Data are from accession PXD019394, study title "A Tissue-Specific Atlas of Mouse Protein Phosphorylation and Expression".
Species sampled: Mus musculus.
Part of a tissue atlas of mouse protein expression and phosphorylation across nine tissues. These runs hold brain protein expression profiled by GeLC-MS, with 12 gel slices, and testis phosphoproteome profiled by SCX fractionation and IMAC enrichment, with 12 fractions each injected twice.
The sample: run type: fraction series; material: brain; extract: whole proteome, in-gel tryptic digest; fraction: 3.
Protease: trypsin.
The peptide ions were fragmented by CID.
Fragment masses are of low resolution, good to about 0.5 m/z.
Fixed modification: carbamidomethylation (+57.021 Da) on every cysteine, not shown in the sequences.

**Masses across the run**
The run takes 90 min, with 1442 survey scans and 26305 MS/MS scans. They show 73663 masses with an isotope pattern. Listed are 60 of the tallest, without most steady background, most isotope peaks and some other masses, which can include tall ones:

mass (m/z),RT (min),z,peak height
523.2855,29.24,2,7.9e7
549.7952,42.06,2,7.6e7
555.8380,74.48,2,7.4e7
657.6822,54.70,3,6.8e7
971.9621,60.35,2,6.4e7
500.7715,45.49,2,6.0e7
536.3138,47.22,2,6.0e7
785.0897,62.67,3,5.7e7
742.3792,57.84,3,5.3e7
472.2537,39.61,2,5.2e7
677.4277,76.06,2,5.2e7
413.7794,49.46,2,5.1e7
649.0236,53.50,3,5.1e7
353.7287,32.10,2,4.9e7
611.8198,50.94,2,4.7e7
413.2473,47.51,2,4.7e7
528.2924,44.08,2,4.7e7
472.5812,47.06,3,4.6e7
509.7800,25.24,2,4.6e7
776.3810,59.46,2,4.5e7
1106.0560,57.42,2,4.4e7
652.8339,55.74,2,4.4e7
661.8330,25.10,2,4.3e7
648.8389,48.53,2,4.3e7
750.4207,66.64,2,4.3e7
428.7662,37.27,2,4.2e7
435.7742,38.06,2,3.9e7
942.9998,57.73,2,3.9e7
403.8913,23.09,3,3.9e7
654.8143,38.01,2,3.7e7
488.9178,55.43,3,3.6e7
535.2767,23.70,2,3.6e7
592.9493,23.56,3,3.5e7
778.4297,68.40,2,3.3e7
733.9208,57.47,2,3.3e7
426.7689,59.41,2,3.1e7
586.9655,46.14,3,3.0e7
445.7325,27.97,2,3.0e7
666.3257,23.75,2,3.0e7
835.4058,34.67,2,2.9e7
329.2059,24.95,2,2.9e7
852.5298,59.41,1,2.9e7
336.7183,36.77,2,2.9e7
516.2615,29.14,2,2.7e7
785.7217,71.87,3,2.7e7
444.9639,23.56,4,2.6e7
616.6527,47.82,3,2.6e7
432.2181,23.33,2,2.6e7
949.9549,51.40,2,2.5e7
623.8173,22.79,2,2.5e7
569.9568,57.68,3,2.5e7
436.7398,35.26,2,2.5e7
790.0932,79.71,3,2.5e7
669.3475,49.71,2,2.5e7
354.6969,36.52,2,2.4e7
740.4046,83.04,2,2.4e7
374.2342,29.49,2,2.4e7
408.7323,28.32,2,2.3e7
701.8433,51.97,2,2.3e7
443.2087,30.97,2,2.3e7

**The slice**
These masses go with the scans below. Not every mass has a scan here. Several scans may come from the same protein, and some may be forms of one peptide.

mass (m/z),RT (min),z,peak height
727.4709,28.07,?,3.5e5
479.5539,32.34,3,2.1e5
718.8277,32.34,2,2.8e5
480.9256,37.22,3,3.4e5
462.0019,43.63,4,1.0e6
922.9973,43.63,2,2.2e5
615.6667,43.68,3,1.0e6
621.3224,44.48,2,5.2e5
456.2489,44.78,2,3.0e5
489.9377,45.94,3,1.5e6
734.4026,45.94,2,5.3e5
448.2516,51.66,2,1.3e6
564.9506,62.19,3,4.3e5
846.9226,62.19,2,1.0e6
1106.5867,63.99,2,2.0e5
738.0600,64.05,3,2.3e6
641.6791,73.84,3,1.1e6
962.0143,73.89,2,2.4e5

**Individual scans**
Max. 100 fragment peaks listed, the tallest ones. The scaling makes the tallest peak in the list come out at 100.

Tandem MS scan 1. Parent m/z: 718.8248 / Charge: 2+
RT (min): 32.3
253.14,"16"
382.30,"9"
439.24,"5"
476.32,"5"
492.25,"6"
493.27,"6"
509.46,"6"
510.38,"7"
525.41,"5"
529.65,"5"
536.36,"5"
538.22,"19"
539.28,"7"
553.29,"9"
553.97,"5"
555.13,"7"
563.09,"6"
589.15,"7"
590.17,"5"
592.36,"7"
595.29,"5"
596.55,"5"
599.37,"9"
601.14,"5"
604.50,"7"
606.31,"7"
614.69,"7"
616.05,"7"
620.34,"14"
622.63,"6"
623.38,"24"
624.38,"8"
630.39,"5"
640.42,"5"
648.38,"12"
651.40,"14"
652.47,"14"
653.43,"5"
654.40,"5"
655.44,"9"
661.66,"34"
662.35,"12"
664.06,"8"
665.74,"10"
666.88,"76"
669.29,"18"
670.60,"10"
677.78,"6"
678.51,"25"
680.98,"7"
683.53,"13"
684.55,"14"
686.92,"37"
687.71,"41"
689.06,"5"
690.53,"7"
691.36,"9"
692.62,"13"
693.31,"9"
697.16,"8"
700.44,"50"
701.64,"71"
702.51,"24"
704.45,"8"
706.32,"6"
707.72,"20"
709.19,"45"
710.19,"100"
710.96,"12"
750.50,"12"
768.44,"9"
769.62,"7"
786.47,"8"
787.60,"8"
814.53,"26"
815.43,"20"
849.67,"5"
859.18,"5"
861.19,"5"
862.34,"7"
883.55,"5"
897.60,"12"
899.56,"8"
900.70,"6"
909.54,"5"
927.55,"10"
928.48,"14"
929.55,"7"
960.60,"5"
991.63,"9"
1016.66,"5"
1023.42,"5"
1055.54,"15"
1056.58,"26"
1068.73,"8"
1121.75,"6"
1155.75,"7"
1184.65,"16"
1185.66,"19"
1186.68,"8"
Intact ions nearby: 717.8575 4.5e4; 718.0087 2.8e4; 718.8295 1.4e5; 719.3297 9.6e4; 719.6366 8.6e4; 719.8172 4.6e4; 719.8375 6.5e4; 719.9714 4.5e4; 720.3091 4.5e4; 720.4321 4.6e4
Potential peptides:
1) DHEQLYIM(ox)SER	0.99
Source protein: Plexin-A4 (Plxna4, Q80UG2)
Labelled peaks: 253.14 [b2+], 382.30 [b3+], 492.25 [b4-H2O+], 510.38 [b4+], 538.22 [y4+], 539.28 [y4+ M+1], 606.31 [b5-NH3+], 623.38 [b5+], 624.38 [b5+ M+1], 651.40 [y5+], 661.66 [y10++], 710.19 [prec-H2O++], 768.44 [b6-H2O+], 786.47 [b6+], 814.53 [y6+], 899.56 [b7+], 909.54 [y7-H2O+], 927.55 [y7+], 1055.54 [y8+], 1184.65 [y9+]

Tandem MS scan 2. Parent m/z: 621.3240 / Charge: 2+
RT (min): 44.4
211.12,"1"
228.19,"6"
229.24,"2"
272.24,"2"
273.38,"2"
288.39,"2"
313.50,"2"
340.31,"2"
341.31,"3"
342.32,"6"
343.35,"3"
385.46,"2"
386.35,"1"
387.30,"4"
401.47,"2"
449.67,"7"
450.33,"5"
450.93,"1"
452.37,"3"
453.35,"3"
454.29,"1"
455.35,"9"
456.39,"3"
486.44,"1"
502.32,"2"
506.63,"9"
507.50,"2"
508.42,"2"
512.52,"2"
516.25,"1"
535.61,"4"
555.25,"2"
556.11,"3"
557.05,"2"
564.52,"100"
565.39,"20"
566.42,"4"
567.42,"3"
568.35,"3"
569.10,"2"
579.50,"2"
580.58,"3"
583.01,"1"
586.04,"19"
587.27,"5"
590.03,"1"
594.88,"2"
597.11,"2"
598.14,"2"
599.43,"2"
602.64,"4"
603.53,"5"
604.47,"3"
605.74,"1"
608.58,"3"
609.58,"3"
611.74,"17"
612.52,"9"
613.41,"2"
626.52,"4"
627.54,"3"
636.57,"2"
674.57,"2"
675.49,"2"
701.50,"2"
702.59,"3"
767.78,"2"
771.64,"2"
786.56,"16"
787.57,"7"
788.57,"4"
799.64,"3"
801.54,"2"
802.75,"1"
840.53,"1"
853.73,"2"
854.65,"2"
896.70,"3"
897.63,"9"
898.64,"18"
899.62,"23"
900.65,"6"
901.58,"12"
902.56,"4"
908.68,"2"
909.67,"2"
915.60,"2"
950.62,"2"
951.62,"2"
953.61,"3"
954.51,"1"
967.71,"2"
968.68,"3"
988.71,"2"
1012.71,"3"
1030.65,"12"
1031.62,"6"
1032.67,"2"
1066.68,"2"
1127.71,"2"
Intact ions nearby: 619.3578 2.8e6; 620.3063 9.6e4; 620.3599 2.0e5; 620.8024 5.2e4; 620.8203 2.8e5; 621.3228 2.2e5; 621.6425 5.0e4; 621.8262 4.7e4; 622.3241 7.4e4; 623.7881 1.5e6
Potential peptides:
1) LPEDCPQLLR selected as M+1	0.99
Source protein: Plexin-A4 (Plxna4, Q80UG2)
Labelled peaks: 288.39 [y2+], 401.47 [y3+], 455.35 [b4+], 456.39 [b4+ M+1], 564.52 [y9++], 611.74 [prec-H2O++], 626.52 [y5+], 786.56 [y6+], 787.57 [y6+ M+1], 901.58 [y7+], 902.56 [y7+ M+1], 953.61 [b8+], 954.51 [b8+ M+1], 1030.65 [y8+], 1031.62 [y8+ M+1], 1066.68 [b9+]

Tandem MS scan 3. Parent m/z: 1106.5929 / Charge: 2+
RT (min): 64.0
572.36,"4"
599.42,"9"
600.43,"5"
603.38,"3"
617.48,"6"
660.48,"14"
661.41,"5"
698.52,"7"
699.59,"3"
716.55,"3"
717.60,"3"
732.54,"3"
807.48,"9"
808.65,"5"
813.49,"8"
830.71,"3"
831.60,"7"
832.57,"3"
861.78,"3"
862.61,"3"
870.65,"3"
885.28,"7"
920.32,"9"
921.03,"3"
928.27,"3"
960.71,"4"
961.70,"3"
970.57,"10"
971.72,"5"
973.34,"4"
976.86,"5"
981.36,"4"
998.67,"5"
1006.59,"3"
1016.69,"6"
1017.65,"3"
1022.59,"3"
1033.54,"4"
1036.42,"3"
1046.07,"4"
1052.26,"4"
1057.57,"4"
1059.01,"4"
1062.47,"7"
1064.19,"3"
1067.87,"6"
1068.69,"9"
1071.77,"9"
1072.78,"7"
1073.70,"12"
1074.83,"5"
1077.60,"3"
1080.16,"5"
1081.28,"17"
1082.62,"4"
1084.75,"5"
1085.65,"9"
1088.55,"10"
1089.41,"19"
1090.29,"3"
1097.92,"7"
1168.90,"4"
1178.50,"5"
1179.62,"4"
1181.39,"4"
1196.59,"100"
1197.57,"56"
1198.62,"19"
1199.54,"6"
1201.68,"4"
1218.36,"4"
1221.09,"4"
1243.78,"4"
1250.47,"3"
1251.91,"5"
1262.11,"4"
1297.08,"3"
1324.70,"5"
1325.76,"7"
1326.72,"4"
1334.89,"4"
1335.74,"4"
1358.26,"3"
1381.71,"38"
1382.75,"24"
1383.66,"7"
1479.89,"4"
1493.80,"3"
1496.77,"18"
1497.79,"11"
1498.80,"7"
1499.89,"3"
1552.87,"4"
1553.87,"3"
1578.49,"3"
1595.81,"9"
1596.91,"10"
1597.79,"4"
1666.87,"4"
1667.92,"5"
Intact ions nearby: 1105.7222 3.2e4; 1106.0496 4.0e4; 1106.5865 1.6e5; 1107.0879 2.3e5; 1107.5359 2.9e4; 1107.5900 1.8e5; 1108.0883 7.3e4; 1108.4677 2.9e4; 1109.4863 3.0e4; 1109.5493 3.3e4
Potential peptides:
1) LFIATAVDGKPEYFPTISSR	0.90
Source protein: Plexin-A4 (Plxna4, Q80UG2)
Labelled peaks: 599.42 [b6-H2O+], 600.43 [b6-H2O+ M+1], 617.48 [b6+], 660.48 [y6+], 661.41 [y6+ M+1], 698.52 [b7-H2O+], 699.59 [b7-H2O+ M+1], 716.55 [b7+], 807.48 [y7+], 808.65 [y7+ M+1], 813.49 [b8-H2O+], 831.60 [b8+], 832.57 [b8+ M+1], 920.32 [y17++], 970.57 [y8+], 971.72 [y8+ M+1], 998.67 [b10-H2O+], 1016.69 [b10+], 1017.65 [b10+ M+1], 1085.65 [a11+], 1196.59 [y10+], 1197.57 [y10+ M+1], 1324.70 [y11+], 1381.71 [y12+], 1382.75 [y12+ M+1], 1496.77 [y13+], 1497.79 [y13+ M+1], 1552.87 [b14+], 1553.87 [b14+ M+1], 1595.81 [y14+], 1596.91 [y14+ M+1], 1666.87 [y15+], 1667.92 [y15+ M+1]

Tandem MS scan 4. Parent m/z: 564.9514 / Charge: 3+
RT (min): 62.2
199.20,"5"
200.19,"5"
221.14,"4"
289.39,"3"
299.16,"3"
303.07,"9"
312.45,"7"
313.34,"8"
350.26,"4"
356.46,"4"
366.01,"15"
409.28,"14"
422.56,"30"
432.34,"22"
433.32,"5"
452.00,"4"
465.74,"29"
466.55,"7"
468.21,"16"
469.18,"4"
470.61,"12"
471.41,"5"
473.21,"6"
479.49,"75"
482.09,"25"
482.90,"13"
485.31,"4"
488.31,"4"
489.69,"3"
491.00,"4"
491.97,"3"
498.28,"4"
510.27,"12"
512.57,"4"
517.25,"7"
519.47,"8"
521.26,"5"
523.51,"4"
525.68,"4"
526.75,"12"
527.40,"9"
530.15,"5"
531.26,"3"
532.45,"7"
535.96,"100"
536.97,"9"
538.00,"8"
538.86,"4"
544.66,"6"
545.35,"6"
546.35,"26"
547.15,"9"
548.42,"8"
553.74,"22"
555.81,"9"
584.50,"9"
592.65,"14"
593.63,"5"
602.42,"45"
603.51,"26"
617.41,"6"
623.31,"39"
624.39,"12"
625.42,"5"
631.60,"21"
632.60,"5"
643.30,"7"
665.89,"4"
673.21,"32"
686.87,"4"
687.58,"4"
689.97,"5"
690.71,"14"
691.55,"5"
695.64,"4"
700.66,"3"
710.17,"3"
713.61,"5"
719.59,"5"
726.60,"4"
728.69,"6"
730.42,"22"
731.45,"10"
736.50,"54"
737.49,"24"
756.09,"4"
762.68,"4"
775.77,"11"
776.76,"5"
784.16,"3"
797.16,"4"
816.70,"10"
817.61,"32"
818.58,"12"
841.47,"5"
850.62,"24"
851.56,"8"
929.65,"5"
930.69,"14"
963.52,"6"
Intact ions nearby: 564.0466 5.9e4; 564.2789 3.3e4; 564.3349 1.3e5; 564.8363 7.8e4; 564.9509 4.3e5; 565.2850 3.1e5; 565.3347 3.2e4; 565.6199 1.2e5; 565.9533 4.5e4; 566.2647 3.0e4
Potential peptides:
1) GYECILNIQGIEQR	0.99
Source protein: Plexin-A4 (Plxna4, Q80UG2)
Labelled peaks: 221.14 [b2+], 350.26 [b3+], 366.01 [y6++], 422.56 [y7++], 432.34 [y3+], 433.32 [y3+ M+1], 479.49 [y8++], 510.27 [b4+], 535.96 [y9++], 545.35 [y4+], 546.35 [b9++], 592.65 [y10++], 602.42 [y5+], 623.31 [b5+], 624.39 [b5+ M+1], 631.60 [b11++], 730.42 [y6+], 731.45 [y6+ M+1], 736.50 [b6+], 737.49 [b6+ M+1], 963.52 [b8+]

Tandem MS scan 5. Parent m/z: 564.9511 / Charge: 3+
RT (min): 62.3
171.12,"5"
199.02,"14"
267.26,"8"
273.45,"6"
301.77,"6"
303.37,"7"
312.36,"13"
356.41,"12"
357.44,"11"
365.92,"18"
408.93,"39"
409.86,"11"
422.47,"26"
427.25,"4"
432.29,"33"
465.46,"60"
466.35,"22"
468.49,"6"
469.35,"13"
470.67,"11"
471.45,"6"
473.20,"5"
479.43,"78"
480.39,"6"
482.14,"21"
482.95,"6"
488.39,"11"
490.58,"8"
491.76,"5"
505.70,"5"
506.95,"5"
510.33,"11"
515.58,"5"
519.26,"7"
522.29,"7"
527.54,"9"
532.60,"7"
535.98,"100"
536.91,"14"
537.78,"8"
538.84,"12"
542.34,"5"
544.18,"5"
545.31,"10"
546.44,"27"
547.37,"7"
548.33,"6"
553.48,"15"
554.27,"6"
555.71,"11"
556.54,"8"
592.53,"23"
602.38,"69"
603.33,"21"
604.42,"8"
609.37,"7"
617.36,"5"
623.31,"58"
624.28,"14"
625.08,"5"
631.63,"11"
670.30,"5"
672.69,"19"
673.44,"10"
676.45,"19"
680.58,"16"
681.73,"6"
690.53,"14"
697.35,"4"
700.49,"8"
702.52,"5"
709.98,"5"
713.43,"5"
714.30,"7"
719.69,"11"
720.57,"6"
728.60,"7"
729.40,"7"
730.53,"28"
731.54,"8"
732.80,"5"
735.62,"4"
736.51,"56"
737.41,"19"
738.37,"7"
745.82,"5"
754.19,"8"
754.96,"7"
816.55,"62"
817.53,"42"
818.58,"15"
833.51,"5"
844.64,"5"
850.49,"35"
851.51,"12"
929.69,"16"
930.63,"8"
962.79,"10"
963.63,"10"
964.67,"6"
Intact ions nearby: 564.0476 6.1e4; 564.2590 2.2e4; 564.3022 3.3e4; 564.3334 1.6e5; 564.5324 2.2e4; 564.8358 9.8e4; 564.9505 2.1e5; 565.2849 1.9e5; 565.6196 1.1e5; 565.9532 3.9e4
Same precursor as scan 4 and at about the same time. Shared peaks include scan 4's y4+, y5+, y6+, y6++, y7++, y8++, y9++ and y10++.
Potential peptides:
1) GYECILNIQGIEQR	0.99
Source protein: Plexin-A4 (Plxna4, Q80UG2)
Labelled peaks: 365.92 [y6++], 422.47 [y7++], 432.29 [y3+], 479.43 [y8++], 510.33 [b4+], 535.98 [y9++], 545.31 [y4+], 546.44 [b9++], 592.53 [y10++], 602.38 [y5+], 603.33 [y5+ M+1], 623.31 [b5+], 624.28 [b5+ M+1], 631.63 [b11++], 672.69 [y11++], 713.43 [y6-NH3+], 730.53 [y6+], 731.54 [y6+ M+1], 736.51 [b6+], 737.41 [b6+ M+1], 850.49 [b7+], 851.51 [b7+ M+1], 963.63 [b8+], 964.67 [b8+ M+1]

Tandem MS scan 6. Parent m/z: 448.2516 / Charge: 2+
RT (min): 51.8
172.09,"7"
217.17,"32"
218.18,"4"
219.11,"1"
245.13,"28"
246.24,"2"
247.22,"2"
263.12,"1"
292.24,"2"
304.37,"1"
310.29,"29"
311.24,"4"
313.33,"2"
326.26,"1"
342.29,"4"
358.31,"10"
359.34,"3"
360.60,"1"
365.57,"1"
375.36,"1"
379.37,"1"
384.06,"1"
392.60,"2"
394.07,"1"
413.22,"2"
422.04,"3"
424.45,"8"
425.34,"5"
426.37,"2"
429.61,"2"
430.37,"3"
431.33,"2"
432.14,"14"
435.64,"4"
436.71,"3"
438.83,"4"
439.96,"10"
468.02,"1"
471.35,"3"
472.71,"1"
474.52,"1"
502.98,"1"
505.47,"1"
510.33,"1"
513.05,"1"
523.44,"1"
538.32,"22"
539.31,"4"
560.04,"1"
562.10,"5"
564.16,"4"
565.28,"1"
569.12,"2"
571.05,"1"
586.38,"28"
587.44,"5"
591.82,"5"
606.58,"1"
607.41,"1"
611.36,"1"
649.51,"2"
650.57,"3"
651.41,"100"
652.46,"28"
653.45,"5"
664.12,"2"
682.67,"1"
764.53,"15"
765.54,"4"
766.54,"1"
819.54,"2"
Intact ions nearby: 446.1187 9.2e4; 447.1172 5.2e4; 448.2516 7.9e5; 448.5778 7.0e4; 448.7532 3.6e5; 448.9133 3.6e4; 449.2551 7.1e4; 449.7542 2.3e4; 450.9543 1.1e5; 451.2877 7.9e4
Potential peptides:
1) MLLIDYK	0.99
Source protein: Plexin-A4 (Plxna4, Q80UG2)
Labelled peaks: 217.17 [a2+], 245.13 [b2+], 292.24 [y2-H2O+], 310.29 [y2+], 358.31 [b3+], 359.34 [b3+ M+1], 471.35 [b4+], 538.32 [y4+], 539.31 [y4+ M+1], 586.38 [b5+], 587.44 [b5+ M+1], 651.41 [y5+], 652.46 [y5+ M+1], 764.53 [y6+], 765.54 [y6+ M+1]

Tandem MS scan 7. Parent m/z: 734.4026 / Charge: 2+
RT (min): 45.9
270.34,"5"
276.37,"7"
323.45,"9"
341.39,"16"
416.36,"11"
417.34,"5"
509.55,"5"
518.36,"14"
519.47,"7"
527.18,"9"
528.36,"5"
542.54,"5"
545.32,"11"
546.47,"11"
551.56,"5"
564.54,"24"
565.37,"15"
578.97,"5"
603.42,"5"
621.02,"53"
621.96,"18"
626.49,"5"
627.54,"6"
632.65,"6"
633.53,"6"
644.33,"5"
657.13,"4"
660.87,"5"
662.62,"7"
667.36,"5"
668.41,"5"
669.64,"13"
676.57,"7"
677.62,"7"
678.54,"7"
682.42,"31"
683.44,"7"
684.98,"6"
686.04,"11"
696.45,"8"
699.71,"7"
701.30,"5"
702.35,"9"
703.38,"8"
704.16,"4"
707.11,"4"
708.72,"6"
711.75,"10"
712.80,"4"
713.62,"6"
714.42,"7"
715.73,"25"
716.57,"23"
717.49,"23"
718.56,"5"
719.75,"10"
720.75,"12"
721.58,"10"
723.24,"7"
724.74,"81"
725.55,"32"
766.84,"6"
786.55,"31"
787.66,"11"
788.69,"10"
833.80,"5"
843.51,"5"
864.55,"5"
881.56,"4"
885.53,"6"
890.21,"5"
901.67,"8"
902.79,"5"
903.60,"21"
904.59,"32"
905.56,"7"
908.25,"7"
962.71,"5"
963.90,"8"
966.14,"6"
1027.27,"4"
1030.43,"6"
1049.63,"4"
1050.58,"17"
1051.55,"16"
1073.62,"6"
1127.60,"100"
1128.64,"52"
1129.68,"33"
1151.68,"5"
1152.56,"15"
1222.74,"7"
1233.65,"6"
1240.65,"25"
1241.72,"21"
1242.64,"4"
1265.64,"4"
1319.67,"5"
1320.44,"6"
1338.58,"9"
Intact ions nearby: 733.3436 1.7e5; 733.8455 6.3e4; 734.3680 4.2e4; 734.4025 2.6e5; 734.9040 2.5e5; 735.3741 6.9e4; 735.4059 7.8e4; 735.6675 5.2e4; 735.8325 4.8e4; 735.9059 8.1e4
Potential peptides:
1) VKLPEDCPQLLR	0.99
Source protein: Plexin-A4 (Plxna4, Q80UG2)
Labelled peaks: 341.39 [b3+], 564.54 [y9++], 621.02 [y10++], 626.49 [y5+], 682.42 [b6+], 683.44 [b6+ M+1], 786.55 [y6+], 787.66 [y6+ M+1], 1049.63 [b9-H2O+], 1050.58 [b9-NH3+], 1127.60 [y9+], 1128.64 [y9+ M+1], 1222.74 [y10-H2O+], 1240.65 [y10+], 1241.72 [y10+ M+1]

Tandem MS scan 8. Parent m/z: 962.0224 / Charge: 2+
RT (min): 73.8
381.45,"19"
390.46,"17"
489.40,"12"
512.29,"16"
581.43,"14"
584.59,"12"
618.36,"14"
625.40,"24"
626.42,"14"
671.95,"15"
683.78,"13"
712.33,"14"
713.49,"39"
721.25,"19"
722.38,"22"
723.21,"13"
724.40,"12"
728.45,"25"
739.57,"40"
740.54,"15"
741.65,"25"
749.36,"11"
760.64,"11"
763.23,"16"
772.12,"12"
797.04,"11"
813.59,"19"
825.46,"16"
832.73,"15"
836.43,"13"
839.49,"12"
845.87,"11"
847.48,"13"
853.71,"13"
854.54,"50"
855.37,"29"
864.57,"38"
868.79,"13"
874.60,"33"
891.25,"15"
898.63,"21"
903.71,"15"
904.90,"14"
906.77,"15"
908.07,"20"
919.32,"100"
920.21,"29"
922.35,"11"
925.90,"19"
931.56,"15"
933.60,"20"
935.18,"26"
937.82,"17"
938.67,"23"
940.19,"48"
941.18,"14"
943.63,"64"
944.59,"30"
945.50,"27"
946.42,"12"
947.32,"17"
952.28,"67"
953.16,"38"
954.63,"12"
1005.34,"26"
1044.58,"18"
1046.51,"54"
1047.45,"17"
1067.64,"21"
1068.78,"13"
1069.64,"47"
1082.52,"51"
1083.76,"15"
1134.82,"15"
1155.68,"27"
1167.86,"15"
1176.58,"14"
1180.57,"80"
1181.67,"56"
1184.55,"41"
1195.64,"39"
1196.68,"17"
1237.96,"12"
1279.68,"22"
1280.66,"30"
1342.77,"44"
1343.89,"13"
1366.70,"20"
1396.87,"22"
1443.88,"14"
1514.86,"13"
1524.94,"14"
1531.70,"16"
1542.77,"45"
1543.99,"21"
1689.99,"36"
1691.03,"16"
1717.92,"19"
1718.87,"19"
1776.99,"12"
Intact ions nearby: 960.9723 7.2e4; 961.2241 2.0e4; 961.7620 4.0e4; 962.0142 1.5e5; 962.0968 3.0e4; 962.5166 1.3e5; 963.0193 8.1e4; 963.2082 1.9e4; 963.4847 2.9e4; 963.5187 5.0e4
Potential peptides:
1) TLGVRPDDDLLFTVFSK	0.90
Source protein: Plexin-A4 (Plxna4, Q80UG2)
Labelled peaks: 381.45 [y3+], 581.43 [y5+], 728.45 [y6+], 739.57 [b7+], 740.54 [b7+ M+1], 836.43 [b8-H2O+], 854.54 [b8+], 855.37 [b8+ M+1], 954.63 [y8+], 1069.64 [y9+], 1082.52 [b10+], 1184.55 [y10+], 1195.64 [b11+], 1196.68 [b11+ M+1], 1342.77 [b12+], 1343.89 [b12+ M+1], 1396.87 [y12+], 1443.88 [b13+], 1524.94 [b14-H2O+], 1542.77 [b14+], 1689.99 [b15+], 1691.03 [b15+ M+1], 1776.99 [b16+]

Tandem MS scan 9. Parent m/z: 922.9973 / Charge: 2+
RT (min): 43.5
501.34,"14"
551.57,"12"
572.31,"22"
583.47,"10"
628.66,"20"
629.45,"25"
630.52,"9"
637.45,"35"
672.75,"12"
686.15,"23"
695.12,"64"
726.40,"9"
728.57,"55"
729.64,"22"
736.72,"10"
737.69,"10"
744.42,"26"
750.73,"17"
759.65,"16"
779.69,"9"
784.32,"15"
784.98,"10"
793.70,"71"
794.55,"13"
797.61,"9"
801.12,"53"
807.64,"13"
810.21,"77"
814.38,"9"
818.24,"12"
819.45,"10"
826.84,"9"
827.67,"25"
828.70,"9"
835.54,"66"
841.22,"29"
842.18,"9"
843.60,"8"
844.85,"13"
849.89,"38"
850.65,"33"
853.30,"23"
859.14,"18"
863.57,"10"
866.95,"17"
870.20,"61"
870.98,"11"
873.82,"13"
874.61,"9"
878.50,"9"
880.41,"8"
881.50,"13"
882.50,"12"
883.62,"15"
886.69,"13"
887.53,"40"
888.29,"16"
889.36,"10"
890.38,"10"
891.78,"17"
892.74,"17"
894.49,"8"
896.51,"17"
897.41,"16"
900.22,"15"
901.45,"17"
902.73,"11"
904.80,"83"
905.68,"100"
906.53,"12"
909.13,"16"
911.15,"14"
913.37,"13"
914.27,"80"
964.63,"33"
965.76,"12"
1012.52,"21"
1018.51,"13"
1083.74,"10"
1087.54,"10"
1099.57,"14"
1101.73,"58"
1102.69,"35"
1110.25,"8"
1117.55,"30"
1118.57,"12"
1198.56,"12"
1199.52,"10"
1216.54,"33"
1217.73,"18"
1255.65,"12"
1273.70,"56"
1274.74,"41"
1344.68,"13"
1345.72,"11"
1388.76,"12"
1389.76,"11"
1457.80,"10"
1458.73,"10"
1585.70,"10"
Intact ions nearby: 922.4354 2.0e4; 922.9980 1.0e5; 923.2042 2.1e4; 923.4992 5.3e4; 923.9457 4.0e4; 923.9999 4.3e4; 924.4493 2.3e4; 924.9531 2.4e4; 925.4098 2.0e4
Potential peptides:
1) IITEN(deam)GDHHVVQLQLK	0.98
Source protein: Plexin-A4 (Plxna4, Q80UG2)
Labelled peaks: 501.34 [y4+], 551.57 [y9++], 572.31 [b5+], 629.45 [y5+ or b6+], 637.45 [y11++], 695.12 [y12++], 726.40 [b7-H2O+], 728.57 [y6+], 729.64 [y6+ M+1], 744.42 [b7+], 759.65 [y13++], 793.70 [b14++], 810.21 [y14++], 827.67 [y7+], 828.70 [y7+ M+1], 881.50 [b8+], 914.27 [prec-H2O++], 964.63 [y8+], 965.76 [y8+ M+1], 1018.51 [b9+], 1099.57 [b10-H2O+], 1101.73 [y9+], 1102.69 [y9+ M+1], 1117.55 [b10+], 1118.57 [b10+ M+1], 1216.54 [y10+ or b11+], 1273.70 [y11+], 1274.74 [y11+ M+1], 1344.68 [b12+], 1345.72 [b12+ M+1], 1388.76 [y12+], 1389.76 [y12+ M+1], 1457.80 [b13+], 1458.73 [b13+ M+1]

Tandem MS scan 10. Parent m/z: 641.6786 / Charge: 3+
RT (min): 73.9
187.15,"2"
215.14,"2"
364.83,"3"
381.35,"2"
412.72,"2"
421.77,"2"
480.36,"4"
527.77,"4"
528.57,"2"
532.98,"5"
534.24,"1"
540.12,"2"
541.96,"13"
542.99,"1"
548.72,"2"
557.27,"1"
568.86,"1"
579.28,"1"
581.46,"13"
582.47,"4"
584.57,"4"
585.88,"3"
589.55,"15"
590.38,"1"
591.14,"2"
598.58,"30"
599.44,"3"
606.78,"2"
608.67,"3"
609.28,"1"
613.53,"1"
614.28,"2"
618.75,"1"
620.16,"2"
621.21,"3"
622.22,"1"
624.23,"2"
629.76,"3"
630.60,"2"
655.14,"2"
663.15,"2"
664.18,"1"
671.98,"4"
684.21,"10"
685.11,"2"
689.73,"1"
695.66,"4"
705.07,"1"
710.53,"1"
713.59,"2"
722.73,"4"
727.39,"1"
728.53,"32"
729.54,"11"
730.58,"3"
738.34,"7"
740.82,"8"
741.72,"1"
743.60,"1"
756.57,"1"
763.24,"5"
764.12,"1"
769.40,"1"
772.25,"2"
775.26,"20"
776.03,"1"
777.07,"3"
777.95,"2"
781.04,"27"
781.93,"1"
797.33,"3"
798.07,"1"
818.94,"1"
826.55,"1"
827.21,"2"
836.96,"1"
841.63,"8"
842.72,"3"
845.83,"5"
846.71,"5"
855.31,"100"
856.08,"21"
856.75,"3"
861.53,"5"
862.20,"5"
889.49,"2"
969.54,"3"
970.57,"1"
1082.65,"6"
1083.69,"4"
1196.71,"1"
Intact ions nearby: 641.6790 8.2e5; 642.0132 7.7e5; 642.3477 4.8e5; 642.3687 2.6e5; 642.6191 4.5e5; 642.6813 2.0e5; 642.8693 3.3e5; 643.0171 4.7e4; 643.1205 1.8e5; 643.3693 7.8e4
The same neutral mass as scan 8, at another charge and at about the same time. Recurring here: scan 8's b10+, y3+, y5+ and y6+.
Potential peptides:
1) TLGVRPDDDLLFTVFSK	0.99
Source protein: Plexin-A4 (Plxna4, Q80UG2)
Labelled peaks: 215.14 [b2+], 364.83 [y6++], 381.35 [y3+], 480.36 [y4+], 541.96 [b10++], 581.46 [y5+], 582.47 [y5+ M+1], 589.55 [b11-H2O++], 598.58 [b11++], 671.98 [b12++], 728.53 [y6+], 729.54 [y6+ M+1], 777.07 [y13++], 841.63 [y7+], 842.72 [y7+ M+1], 855.31 [y15++], 969.54 [b9+], 970.57 [b9+ M+1], 1082.65 [b10+], 1083.69 [b10+ M+1]

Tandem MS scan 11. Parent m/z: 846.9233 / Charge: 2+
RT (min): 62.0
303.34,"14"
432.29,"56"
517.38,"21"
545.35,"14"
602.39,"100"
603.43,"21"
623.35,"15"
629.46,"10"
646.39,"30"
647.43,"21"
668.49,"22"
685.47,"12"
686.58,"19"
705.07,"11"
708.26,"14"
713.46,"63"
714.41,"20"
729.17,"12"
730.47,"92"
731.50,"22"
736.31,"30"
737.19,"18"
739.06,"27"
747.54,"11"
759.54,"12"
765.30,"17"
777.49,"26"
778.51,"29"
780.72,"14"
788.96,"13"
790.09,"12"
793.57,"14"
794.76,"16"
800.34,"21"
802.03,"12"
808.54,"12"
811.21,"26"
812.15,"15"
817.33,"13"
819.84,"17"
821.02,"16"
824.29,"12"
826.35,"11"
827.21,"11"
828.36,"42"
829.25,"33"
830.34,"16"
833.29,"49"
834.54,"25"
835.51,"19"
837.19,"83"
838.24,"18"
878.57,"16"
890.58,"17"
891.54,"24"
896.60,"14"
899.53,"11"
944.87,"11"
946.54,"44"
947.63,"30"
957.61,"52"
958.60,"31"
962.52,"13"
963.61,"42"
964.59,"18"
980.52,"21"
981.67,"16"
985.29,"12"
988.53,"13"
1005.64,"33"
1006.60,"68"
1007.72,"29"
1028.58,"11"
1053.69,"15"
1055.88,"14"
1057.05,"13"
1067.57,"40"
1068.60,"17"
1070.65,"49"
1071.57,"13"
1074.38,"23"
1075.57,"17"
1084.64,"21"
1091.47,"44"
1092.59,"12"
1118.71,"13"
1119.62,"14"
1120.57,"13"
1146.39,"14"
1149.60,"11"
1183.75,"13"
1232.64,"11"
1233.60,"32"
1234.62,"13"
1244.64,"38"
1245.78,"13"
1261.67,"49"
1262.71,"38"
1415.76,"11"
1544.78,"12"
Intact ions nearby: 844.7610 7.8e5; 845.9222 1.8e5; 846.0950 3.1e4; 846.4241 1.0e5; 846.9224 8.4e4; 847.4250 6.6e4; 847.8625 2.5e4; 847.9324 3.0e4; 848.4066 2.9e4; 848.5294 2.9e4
The same neutral mass as scan 4, at another charge and at about the same time. Shared peaks include scan 4's b5+, b6+, b8+, y3+, y4+, y5+ and y6+.
Potential peptides:
1) GYECILNIQGIEQR	0.99
Source protein: Plexin-A4 (Plxna4, Q80UG2)
Labelled peaks: 303.34 [y2+], 432.29 [y3+], 545.35 [y4+], 602.39 [y5+], 603.43 [y5+ M+1], 623.35 [b5+], 713.46 [y6-NH3+], 714.41 [y6-NH3+ M+1], 730.47 [y6+], 731.50 [y6+ M+1], 736.31 [b6+], 737.19 [b6+ M+1], 957.61 [y8+], 958.60 [y8+ M+1], 963.61 [b8+], 964.59 [b8+ M+1], 1070.65 [y9+], 1071.57 [y9+ M+1], 1091.47 [b9+], 1092.59 [b9+ M+1], 1183.75 [y10+], 1244.64 [b11-NH3+], 1245.78 [b11-NH3+ M+1], 1261.67 [b11+], 1262.71 [b11+ M+1]

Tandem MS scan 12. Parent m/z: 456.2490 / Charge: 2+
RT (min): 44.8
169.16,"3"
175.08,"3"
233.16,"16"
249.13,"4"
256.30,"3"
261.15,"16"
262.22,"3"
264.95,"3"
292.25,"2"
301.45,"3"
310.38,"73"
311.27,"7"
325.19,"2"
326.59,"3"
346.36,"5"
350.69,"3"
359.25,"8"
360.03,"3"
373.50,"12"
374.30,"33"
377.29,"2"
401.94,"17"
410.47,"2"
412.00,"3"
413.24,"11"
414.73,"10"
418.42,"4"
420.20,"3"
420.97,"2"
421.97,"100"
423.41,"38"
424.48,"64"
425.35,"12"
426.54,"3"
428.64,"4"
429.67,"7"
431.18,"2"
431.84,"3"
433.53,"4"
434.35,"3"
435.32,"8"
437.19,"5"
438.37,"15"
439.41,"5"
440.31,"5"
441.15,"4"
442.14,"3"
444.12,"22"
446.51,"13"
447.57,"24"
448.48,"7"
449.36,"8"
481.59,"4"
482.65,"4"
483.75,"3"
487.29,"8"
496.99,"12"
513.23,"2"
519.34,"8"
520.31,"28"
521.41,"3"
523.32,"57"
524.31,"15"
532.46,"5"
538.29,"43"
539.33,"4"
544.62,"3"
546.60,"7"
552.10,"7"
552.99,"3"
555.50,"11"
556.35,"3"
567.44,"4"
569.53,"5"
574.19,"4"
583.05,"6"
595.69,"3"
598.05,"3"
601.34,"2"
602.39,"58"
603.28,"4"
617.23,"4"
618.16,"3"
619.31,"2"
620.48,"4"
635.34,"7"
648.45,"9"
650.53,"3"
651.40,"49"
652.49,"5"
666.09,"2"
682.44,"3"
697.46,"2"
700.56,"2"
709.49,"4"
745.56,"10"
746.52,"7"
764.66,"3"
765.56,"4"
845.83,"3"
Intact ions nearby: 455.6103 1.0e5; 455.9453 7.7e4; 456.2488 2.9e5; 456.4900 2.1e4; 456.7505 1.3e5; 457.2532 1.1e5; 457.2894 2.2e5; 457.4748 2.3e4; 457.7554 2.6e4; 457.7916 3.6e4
Relative to scan 6, this peptide measures about 15.99 Da heavier. The peaks in common include scan 6's y2+, y4+ and y5+. Moved by the same mass: that scan's b2+ to 261.15, b3+ to 374.30, b4+ to 487.29, b5+ to 602.39.
Potential peptides:
1) M(ox)LLIDYK	0.99
Source protein: Plexin-A4 (Plxna4, Q80UG2)
Labelled peaks: 233.16 [a2+], 261.15 [b2+], 292.25 [y2-H2O+], 310.38 [y2+], 346.36 [a3+], 374.30 [b3+], 447.57 [prec-H2O++], 487.29 [b4+], 520.31 [y4-H2O+], 538.29 [y4+], 539.33 [y4+ M+1], 602.39 [b5+], 603.28 [b5+ M+1], 651.40 [y5+], 652.49 [y5+ M+1]

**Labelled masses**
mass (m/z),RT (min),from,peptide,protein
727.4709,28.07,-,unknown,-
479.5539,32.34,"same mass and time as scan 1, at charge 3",DHEQLYIM(ox)SER,Plxna4
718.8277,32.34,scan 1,DHEQLYIM(ox)SER,Plxna4
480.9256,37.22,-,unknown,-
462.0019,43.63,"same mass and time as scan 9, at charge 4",IITEN(deam)GDHHVVQLQLK,Plxna4
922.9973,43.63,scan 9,IITEN(deam)GDHHVVQLQLK,Plxna4
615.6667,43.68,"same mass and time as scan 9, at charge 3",IITEN(deam)GDHHVVQLQLK,Plxna4
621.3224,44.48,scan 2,LPEDCPQLLR selected as M+1,Plxna4
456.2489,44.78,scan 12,M(ox)LLIDYK,Plxna4
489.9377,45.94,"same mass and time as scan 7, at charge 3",VKLPEDCPQLLR,Plxna4
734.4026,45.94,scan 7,VKLPEDCPQLLR,Plxna4
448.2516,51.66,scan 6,MLLIDYK,Plxna4
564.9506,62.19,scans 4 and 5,GYECILNIQGIEQR,Plxna4
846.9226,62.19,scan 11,GYECILNIQGIEQR,Plxna4
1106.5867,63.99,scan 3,LFIATAVDGKPEYFPTISSR,Plxna4
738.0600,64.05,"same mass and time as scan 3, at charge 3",LFIATAVDGKPEYFPTISSR,Plxna4
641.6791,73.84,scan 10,TLGVRPDDDLLFTVFSK,Plxna4
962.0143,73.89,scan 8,TLGVRPDDDLLFTVFSK,Plxna4

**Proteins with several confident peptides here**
- Scans 1, 2, 3, 4, 5, 6, 7, 8, 9, 10, 11 and 12: 8 peptides of Plexin-A4 (Plxna4, Q80UG2). These scans cover residues 116-122, 182-201, 324-340, 489-499, 622-637, 694-705 and 735-748 of its 1893 residues.